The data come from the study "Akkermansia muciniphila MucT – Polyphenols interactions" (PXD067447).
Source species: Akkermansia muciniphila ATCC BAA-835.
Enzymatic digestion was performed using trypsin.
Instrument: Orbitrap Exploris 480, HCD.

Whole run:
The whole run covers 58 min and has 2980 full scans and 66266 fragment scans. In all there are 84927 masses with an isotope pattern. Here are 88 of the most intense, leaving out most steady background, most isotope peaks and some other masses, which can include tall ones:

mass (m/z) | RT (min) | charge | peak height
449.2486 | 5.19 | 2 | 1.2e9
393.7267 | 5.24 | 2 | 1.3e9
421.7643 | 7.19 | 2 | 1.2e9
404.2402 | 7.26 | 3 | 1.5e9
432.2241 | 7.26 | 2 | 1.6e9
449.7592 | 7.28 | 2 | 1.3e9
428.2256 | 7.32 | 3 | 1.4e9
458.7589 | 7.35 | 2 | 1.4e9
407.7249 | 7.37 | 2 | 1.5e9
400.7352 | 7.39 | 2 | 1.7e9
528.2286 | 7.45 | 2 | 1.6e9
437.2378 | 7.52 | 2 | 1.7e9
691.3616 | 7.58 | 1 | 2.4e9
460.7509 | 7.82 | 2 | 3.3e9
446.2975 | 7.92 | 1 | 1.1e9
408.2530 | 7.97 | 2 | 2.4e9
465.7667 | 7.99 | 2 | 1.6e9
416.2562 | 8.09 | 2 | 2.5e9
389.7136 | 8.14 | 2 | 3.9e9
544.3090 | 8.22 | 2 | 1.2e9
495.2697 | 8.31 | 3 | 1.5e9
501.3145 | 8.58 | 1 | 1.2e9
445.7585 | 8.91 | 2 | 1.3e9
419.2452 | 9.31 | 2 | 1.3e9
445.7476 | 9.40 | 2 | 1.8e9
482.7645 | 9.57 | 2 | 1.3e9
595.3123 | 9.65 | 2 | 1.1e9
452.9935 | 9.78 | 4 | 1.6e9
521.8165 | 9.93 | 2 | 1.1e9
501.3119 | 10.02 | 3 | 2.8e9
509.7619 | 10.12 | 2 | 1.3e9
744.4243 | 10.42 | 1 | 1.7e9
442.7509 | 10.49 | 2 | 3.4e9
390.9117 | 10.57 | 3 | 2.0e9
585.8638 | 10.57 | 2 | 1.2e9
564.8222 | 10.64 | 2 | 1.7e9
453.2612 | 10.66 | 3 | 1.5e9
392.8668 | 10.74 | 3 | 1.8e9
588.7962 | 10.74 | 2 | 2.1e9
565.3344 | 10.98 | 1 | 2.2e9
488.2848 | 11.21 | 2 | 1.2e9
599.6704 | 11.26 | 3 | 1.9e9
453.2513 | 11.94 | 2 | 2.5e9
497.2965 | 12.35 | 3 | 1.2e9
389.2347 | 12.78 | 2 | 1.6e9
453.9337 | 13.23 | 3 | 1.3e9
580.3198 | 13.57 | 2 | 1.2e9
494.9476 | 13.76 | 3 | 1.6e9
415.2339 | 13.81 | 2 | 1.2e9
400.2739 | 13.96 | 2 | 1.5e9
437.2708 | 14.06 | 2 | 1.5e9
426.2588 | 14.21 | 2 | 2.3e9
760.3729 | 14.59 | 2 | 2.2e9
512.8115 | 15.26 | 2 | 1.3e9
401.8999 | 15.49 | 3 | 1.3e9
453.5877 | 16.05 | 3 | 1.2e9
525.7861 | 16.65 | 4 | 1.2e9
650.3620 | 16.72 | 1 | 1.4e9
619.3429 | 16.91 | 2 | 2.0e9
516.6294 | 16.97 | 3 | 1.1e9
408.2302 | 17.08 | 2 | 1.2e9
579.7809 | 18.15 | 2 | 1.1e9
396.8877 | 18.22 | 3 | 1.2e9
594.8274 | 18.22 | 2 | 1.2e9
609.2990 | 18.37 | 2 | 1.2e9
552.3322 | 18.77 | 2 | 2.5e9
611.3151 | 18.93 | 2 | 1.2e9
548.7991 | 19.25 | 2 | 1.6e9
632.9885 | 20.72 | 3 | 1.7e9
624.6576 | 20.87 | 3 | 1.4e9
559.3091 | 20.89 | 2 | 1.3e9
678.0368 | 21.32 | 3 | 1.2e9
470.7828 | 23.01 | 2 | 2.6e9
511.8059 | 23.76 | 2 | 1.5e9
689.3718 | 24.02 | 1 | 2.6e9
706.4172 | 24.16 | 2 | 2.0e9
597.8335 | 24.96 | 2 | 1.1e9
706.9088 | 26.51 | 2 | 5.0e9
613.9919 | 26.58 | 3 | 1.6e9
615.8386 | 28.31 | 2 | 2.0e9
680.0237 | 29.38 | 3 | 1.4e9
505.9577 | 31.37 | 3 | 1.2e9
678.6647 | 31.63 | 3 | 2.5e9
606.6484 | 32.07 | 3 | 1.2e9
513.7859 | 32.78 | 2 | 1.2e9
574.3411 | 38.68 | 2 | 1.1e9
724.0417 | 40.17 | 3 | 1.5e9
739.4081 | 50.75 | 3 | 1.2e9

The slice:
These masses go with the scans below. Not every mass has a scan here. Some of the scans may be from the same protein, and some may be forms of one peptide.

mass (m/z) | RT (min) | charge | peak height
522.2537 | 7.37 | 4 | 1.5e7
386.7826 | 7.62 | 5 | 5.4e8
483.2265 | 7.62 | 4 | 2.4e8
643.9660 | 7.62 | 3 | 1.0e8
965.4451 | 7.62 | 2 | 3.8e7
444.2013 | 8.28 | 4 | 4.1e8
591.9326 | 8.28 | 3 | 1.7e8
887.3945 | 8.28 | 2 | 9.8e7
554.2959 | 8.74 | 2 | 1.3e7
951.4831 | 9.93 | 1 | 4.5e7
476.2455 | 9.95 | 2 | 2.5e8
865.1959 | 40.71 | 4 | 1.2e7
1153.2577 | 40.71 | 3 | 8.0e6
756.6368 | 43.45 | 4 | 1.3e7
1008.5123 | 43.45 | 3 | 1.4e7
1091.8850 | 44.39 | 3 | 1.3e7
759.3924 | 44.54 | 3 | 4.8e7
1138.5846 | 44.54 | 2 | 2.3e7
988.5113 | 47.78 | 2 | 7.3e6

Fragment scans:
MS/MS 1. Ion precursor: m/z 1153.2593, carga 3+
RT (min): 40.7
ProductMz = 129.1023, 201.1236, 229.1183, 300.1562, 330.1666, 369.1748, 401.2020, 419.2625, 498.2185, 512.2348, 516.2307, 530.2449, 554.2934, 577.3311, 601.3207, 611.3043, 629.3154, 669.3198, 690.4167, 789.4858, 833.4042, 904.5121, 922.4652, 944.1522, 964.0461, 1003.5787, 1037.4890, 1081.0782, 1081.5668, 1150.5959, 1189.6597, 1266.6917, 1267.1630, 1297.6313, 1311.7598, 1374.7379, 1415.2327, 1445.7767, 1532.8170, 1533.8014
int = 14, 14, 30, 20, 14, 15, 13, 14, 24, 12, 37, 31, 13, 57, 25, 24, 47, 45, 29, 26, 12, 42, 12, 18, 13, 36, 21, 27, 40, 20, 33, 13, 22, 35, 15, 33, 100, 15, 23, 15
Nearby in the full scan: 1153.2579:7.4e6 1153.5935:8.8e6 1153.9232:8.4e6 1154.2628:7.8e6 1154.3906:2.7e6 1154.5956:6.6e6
Fragment matches:
  419.26 y4
  577.33 y6
  690.42 y7
  789.49 y8
  904.51 y9
  1003.58 y10
  1189.66 y11
  1374.74 y13
  1445.78 y14
  1532.82 y15
  1081.08 y21++
  1415.23 y28++
  229.12 b2
  300.16 b3
  516.23 b5
  629.32 b6
  1297.63 b13
  833.40 b17++
  129.10 y1-H2O
  369.17 b4-H2O
  498.22 b5-H2O
  611.30 b6-H2O
  201.12 a2
  601.32 a6
  330.17 internal-SEL
  401.20 internal-ASEL
  554.29 internal-PAEGAK
Putative peptide: VEASELPAEGAKDPGVDLFSAGQWVDVIGTSKGK
Confidence: high
Protein: Large ribosomal subunit protein uL3 (rplC, B2UMU0)

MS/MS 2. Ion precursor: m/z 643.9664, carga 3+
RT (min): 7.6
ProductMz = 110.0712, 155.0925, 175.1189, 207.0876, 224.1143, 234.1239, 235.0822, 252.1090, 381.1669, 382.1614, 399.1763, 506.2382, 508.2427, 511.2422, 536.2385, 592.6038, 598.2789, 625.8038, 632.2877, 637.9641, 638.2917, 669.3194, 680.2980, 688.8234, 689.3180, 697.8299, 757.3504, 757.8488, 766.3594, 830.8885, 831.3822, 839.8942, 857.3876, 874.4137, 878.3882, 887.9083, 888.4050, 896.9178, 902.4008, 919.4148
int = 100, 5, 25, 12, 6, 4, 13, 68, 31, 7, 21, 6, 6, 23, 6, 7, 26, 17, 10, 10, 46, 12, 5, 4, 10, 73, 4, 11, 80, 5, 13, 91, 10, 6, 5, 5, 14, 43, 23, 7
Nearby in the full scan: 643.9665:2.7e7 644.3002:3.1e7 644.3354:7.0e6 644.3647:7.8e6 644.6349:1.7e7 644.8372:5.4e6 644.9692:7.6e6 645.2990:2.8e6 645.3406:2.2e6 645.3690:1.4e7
Fragment matches:
  175.12 y1
  874.41 y7
  506.24 y8++
  625.80 y11++
  669.32 y12++
  697.83 y13++
  766.36 y14++
  511.24 y14+++
  839.89 y15++
  896.92 y16++
  598.28 y16+++
  252.11 b2
  399.18 b3
  536.24 b4
  919.41 b9
  878.39 b16++
  857.39 y7-NH3
  688.82 y13-H2O++
  689.32 y13-NH3++
  757.35 y14-H2O++
  757.85 y14-NH3++
  830.89 y15-H2O++
  831.38 y15-NH3++
  887.91 y16-H2O++
  888.41 y16-NH3++
  235.08 b2-NH3
  381.17 b3-H2O
  224.11 a2
  508.24 a4
  637.96 parent-H2O+++
  638.29 parent-NH3+++
  110.07 immonium H
Putative peptide: HNFHGSPAAHGSMMHRR
Confidence: very high
Protein: Large ribosomal subunit protein uL3 (rplC, B2UMU0)

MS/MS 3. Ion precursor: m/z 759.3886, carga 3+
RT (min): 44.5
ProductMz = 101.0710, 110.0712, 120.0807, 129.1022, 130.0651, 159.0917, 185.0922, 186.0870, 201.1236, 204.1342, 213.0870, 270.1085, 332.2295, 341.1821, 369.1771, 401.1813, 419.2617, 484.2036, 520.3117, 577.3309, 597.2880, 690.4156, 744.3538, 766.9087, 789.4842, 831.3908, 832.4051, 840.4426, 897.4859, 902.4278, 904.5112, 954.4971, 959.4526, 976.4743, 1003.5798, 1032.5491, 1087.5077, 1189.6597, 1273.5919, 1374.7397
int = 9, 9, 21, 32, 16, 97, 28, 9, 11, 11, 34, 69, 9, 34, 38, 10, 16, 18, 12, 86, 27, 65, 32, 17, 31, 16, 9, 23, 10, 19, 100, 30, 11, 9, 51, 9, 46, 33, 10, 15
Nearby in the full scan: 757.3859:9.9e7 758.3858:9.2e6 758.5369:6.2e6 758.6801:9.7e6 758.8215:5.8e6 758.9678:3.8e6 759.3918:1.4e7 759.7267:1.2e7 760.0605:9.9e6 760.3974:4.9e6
Against scan 1, this peptide measures about 1181.61 Da lighter. Recurring here: scan 1's y4, y6, y7, y8, y9, y10, y11 and y13.
Fragment matches:
  204.13 y2
  332.23 y3
  419.26 y4
  520.31 y5
  577.33 y6
  690.42 y7
  789.48 y8
  904.51 y9
  1003.58 y10
  1189.66 y11
  1374.74 y13
  766.91 y15++
  840.44 y16++
  954.50 y18++
  1032.55 y20++
  213.09 b2
  270.11 b3
  369.18 b4
  484.20 b5
  597.29 b6
  744.35 b7
  831.39 b8
  902.43 b9
  959.45 b10
  1087.51 b11
  1273.59 b12
  129.10 y1-H2O
  185.09 a2
  341.18 a4
  186.09 internal-GQ
  401.18 internal-WVD
  101.07 immonium Q
  120.08 immonium F
  159.09 immonium W
Putative peptide: DPGVDLFSAGQWVDVIGTSKGK
Confidence: high
Alternative assignments: PDGVDLFSAGQWVDVIGTSKGK - very low
Protein: Large ribosomal subunit protein uL3 (rplC, B2UMU0)

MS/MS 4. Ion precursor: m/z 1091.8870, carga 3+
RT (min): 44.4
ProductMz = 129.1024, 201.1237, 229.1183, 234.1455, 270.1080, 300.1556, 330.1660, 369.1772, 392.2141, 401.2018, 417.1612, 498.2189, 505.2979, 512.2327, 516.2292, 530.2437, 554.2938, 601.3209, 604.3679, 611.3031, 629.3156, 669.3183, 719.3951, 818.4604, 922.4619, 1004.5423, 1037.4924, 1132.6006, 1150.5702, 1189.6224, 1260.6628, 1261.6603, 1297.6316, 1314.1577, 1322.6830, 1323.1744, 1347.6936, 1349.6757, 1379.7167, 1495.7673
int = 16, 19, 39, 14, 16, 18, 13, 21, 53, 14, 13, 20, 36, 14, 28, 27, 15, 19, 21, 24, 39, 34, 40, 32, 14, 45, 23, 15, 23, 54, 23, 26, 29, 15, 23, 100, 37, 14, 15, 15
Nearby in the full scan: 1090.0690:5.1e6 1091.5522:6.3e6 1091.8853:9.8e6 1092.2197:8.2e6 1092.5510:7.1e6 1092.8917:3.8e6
Fragment matches:
  234.15 y2
  392.21 y4
  505.30 y5
  604.37 y6
  719.40 y7
  818.46 y8
  1004.54 y9
  1132.60 y10
  1189.62 y11
  1260.66 y12
  1347.69 y13
  229.12 b2
  300.16 b3
  516.23 b5
  629.32 b6
  1297.63 b13
  129.10 y1-H2O
  1314.16 y26-NH3++
  369.18 b4-H2O
  498.22 b5-H2O
  611.30 b6-H2O
  201.12 a2
  601.32 a6
  270.11 internal-DPG
  330.17 internal-SEL
  401.20 internal-ASEL
  417.16 internal-EASE
  554.29 internal-PAEGAK
  1261.66 y12 isotope
Putative peptide: VEASELPAEGAKDPGVDLFSAGQWVDVIGTSK picked at isotope +1
Confidence: high
Protein: Large ribosomal subunit protein uL3 (rplC, B2UMU0)

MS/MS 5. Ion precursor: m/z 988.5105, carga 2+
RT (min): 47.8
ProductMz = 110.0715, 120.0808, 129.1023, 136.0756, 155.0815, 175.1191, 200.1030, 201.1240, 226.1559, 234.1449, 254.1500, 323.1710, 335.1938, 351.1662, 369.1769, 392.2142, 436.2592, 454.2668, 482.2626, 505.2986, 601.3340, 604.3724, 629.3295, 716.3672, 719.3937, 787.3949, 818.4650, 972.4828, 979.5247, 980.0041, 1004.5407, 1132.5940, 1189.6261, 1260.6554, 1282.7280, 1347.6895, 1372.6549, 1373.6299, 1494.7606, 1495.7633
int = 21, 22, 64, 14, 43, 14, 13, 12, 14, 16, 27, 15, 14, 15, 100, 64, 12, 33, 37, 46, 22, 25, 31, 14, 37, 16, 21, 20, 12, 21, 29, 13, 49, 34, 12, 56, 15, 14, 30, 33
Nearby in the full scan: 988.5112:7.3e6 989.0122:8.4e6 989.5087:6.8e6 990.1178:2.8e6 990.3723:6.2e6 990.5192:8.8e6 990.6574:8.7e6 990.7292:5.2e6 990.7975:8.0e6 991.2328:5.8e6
Fragment matches:
  234.14 y2
  335.19 y3
  392.21 y4
  505.30 y5
  604.37 y6
  719.39 y7
  818.47 y8
  1004.54 y9
  1132.59 y10
  1189.63 y11
  1260.66 y12
  1347.69 y13
  1494.76 y14
  155.08 b2
  254.15 b3
  369.18 b4
  482.26 b5
  629.33 b6
  716.37 b7
  787.39 b8
  972.48 b10
  1372.65 b13
  129.10 y1-H2O
  351.17 b4-H2O
  226.16 a3
  454.27 a5
  601.33 a6
  980.00 parent-NH3++
  120.08 immonium F
  1495.76 y14 isotope
Putative peptide: PGVDLFSAGQWVDVIGTSK
Confidence: very high
Protein: Large ribosomal subunit protein uL3 (rplC, B2UMU0)

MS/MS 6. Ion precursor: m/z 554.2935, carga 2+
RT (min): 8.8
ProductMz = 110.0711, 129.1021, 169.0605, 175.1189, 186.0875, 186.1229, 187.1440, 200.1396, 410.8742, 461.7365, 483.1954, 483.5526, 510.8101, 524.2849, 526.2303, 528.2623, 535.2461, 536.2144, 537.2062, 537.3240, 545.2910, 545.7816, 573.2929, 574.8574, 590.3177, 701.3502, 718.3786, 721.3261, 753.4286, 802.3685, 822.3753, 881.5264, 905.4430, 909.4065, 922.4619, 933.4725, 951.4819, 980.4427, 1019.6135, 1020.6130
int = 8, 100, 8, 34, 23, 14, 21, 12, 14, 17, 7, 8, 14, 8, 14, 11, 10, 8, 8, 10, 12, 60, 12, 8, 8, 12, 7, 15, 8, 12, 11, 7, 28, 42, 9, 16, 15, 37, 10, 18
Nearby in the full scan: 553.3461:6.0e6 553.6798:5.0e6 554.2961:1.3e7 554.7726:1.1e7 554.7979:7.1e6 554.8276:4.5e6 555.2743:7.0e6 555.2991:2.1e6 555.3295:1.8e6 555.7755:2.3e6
Fragment matches:
  175.12 y1
  590.32 y5
  718.38 y6
  922.46 y8
  461.74 y8++
  186.12 b2
  933.47 b9
  573.29 y5-NH3
  701.35 y6-NH3
  905.44 y8-NH3
  545.29 parent-H2O++
  545.78 parent-NH3++
Putative peptide: GKGFQGAMRR
Confidence: high
Protein: Large ribosomal subunit protein uL3 (rplC, B2UMU0)

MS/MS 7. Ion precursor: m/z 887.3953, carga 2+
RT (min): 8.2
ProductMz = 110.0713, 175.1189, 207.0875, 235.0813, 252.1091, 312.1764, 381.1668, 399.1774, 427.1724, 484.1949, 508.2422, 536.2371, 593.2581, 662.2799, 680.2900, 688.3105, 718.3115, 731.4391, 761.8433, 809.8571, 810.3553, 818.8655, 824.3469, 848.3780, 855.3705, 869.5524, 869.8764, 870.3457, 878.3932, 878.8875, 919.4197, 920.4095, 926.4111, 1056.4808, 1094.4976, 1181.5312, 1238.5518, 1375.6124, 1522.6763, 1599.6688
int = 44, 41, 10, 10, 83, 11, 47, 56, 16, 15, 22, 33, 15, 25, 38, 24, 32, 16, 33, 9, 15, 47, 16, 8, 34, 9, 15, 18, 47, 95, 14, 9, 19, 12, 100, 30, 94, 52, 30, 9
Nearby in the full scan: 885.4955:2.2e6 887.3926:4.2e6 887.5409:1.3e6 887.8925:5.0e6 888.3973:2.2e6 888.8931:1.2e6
Against scan 2, this peptide measures about 156.10 Da lighter. The peaks in common include that scan's b2, b3, b4, b9 and y1. Shifted by that mass, divided by the ion's charge: scan 2's y7 to 718.31 (y6 here), y14++ to 688.31 (y13++ here), y15++ to 761.84 (y14++ here), y16++ to 818.87 (y15++ here).
Fragment matches:
  175.12 y1
  312.18 y2
  718.31 y6
  855.37 y7
  926.41 y8
  1094.50 y10
  1181.53 y11
  1238.55 y12
  1375.61 y13
  688.31 y13++
  1522.68 y14
  761.84 y14++
  818.87 y15++
  252.11 b2
  399.18 b3
  536.24 b4
  593.26 b5
  680.29 b6
  848.38 b8
  919.42 b9
  1056.48 b10
  1599.67 b15
  809.86 y15-H2O++
  810.36 y15-NH3++
  235.08 b2-NH3
  381.17 b3-H2O
  662.28 b6-H2O
  508.24 a4
  878.39 parent-H2O++
  878.89 parent-NH3++
  110.07 immonium H
Putative peptide: HNFHGSPAAHGSMMHR
Confidence: very high
Protein: Large ribosomal subunit protein uL3 (rplC, B2UMU0)

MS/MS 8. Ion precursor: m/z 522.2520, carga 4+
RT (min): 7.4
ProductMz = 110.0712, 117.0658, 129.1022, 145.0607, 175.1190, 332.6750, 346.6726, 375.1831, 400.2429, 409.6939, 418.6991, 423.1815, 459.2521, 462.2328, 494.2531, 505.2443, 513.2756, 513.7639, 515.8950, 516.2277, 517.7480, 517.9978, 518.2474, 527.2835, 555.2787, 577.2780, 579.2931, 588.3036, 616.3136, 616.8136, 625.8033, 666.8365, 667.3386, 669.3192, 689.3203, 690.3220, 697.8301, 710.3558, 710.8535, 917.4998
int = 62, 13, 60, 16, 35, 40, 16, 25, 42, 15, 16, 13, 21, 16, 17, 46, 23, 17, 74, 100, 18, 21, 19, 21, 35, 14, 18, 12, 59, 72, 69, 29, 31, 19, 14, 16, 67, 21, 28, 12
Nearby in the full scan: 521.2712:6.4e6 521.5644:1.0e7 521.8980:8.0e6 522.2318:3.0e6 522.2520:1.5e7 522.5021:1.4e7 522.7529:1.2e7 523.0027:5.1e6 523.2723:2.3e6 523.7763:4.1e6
Against scan 2, the neutral mass is about 156.10 Da heavier. The peaks in common include scan 2's y1, y11++, y12++ and y13++. Moved by the same mass: that scan's b3 to 555.28 (b4 here).
Fragment matches:
  175.12 y1
  577.28 y10++
  625.80 y11++
  669.32 y12++
  697.83 y13++
  555.28 b4
  346.67 b5++
  375.18 b6++
  418.70 b7++
  689.32 y13-NH3++
  409.69 b7-H2O++
  527.28 a4
  517.75 parent-H2O++++
  518.00 parent-NH3++++
  110.07 immonium H
  518.25 parent-NH3++++ isotope
Putative peptide: RHNFHGSPAAHGSMMHRR
Confidence: high
Protein: Large ribosomal subunit protein uL3 (rplC, B2UMU0)

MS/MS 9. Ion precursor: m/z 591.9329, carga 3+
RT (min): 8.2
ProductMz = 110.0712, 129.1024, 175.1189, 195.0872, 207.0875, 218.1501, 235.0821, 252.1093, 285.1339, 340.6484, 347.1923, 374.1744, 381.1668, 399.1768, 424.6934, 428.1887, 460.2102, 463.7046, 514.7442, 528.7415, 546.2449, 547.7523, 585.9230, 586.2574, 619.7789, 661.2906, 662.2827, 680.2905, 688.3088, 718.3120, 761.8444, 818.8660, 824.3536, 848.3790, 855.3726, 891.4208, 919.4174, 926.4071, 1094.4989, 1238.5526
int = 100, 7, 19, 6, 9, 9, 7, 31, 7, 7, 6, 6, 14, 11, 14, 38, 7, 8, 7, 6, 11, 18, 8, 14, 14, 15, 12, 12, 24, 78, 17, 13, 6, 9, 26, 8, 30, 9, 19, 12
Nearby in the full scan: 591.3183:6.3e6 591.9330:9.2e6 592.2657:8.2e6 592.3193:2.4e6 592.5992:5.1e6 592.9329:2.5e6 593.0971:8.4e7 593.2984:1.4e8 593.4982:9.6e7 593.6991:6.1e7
Same neutral mass as scan 7, at another charge and at about the same time. Recurring here: scan 7's y6, y7, y8, y10, y12, y13++, y14++ and y15++.
Fragment matches:
  175.12 y1
  661.29 y5
  718.31 y6
  855.37 y7
  428.19 y7++
  926.41 y8
  463.70 y8++
  1094.50 y10
  547.75 y10++
  1238.55 y12
  619.78 y12++
  688.31 y13++
  761.84 y14++
  818.87 y15++
  546.24 y15+++
  252.11 b2
  399.18 b3
  680.29 b6
  340.65 b6++
  848.38 b8
  424.69 b8++
  919.42 b9
  460.21 b9++
  528.74 b10++
  235.08 b2-NH3
  381.17 b3-H2O
  662.28 b6-H2O
  891.42 a9
  585.92 parent-H2O+++
  586.26 parent-NH3+++
  195.09 internal-HG
  285.13 internal-FH
  110.07 immonium H
Putative peptide: HNFHGSPAAHGSMMHR
Confidence: very high
Protein: Large ribosomal subunit protein uL3 (rplC, B2UMU0)

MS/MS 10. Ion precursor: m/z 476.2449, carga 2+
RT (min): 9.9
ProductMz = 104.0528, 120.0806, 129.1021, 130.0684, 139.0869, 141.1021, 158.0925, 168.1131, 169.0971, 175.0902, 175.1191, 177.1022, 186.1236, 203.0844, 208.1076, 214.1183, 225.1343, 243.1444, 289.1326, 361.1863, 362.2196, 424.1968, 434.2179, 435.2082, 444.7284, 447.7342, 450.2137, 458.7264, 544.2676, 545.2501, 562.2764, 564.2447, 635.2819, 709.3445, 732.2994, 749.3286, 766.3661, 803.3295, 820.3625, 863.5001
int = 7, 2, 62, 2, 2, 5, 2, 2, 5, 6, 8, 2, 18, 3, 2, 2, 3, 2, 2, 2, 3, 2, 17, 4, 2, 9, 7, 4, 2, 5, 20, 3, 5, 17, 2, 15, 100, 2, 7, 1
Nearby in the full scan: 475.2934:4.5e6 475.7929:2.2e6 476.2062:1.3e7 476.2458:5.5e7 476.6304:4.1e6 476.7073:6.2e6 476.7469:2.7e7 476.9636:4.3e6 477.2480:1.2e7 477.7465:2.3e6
Compared with scan 6, this peptide measures about 156.10 Da lighter. Recurring here: scan 6's b2 and y1. Moved by the same mass: that scan's y5 to 434.22 (y4 here), y6 to 562.28 (y5 here), y8 to 766.37 (y7 here).
Fragment matches:
  175.12 y1
  434.22 y4
  562.28 y5
  709.34 y6
  766.37 y7
  447.73 y8++
  186.12 b2
  243.14 b3
  158.09 y1-NH3
  289.13 y2-NH3
  545.25 y5-NH3
  168.11 b2-H2O
  169.10 b2-NH3
  225.13 b3-H2O
  104.05 immonium M
  120.08 immonium F
Putative peptide: GKGFQGAMR
Confidence: very high
Protein: Large ribosomal subunit protein uL3 (rplC, B2UMU0)
Another precursor seems to contribute: MANAEMER, charge 2, m/z 476.21; its peaks: b2 203.08, y4 564.24, y5 635.28, y6 749.33, y7 820.36

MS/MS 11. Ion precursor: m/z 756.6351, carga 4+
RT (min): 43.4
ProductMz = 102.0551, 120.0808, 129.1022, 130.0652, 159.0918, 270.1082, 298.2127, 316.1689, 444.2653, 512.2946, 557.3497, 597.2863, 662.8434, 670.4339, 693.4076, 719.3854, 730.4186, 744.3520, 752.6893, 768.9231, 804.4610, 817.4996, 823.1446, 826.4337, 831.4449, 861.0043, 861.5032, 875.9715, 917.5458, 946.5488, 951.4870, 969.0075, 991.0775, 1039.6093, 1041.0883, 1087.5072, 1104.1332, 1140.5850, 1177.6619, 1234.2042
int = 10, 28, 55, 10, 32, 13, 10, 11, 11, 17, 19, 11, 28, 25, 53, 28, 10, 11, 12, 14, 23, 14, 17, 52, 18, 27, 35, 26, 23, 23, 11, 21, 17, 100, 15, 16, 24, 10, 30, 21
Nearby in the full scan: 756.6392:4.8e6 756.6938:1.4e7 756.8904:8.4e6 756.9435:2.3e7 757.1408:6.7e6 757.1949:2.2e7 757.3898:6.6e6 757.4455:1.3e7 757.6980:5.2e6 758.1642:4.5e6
Compared with scan 3, this peptide measures about 747.37 Da heavier. The peaks in common include that scan's b3, b6, b7 and b11. Shifted by that mass, divided by the ion's charge: that scan's y2 to 951.49 (y9 here), y15++ to 1140.59 (y22++ here).
Fragment matches:
  951.49 y9
  662.84 y13++
  719.39 y14++
  768.92 y15++
  826.43 y16++
  875.97 y17++
  969.01 y18++
  1140.59 y22++
  270.11 b3
  597.29 b6
  744.35 b7
  1087.51 b11
  120.08 immonium F
  159.09 immonium W
Putative peptide: DPGVDLFSAGQWVDVIGTSKGKGFQGAMR
Confidence: high
Protein: Large ribosomal subunit protein uL3 (rplC, B2UMU0)
Another precursor seems to contribute: KMALILFEPFIIHRLKELGYVHTVR, charge 4, m/z 756.69; its peaks: b4 444.27, y4 512.29, b5 557.35, b6 670.43, b7 817.50, y7 831.44, b8 946.55

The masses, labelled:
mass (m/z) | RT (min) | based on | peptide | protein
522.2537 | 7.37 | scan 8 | RHNFHGSPAAHGSMMHRR | rplC
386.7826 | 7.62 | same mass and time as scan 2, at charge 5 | HNFHGSPAAHGSMMHRR | rplC
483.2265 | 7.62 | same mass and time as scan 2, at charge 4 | HNFHGSPAAHGSMMHRR | rplC
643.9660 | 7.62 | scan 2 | HNFHGSPAAHGSMMHRR | rplC
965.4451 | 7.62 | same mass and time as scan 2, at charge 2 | HNFHGSPAAHGSMMHRR | rplC
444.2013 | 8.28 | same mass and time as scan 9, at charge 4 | HNFHGSPAAHGSMMHR | rplC
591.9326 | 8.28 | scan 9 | HNFHGSPAAHGSMMHR | rplC
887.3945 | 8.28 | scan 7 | HNFHGSPAAHGSMMHR | rplC
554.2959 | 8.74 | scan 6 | GKGFQGAMRR | rplC
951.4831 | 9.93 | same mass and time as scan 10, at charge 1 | GKGFQGAMR | rplC
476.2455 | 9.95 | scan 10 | GKGFQGAMR | rplC
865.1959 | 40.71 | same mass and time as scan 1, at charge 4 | VEASELPAEGAKDPGVDLFSAGQWVDVIGTSKGK | rplC
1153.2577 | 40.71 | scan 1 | VEASELPAEGAKDPGVDLFSAGQWVDVIGTSKGK | rplC
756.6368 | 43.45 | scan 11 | DPGVDLFSAGQWVDVIGTSKGKGFQGAMR | rplC
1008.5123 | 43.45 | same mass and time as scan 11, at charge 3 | DPGVDLFSAGQWVDVIGTSKGKGFQGAMR | rplC
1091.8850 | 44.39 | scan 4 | VEASELPAEGAKDPGVDLFSAGQWVDVIGTSK picked at isotope +1 | rplC
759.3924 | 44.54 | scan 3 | DPGVDLFSAGQWVDVIGTSKGK | rplC
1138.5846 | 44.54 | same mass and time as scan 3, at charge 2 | DPGVDLFSAGQWVDVIGTSKGK | rplC
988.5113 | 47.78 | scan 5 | PGVDLFSAGQWVDVIGTSK | rplC

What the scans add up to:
- Scans 1, 2, 3, 4, 5, 6, 7, 8, 9, 10 and 11: 10 peptides of Large ribosomal subunit protein uL3 (rplC, B2UMU0). These scans cover residues 86-144 of its 211 residues.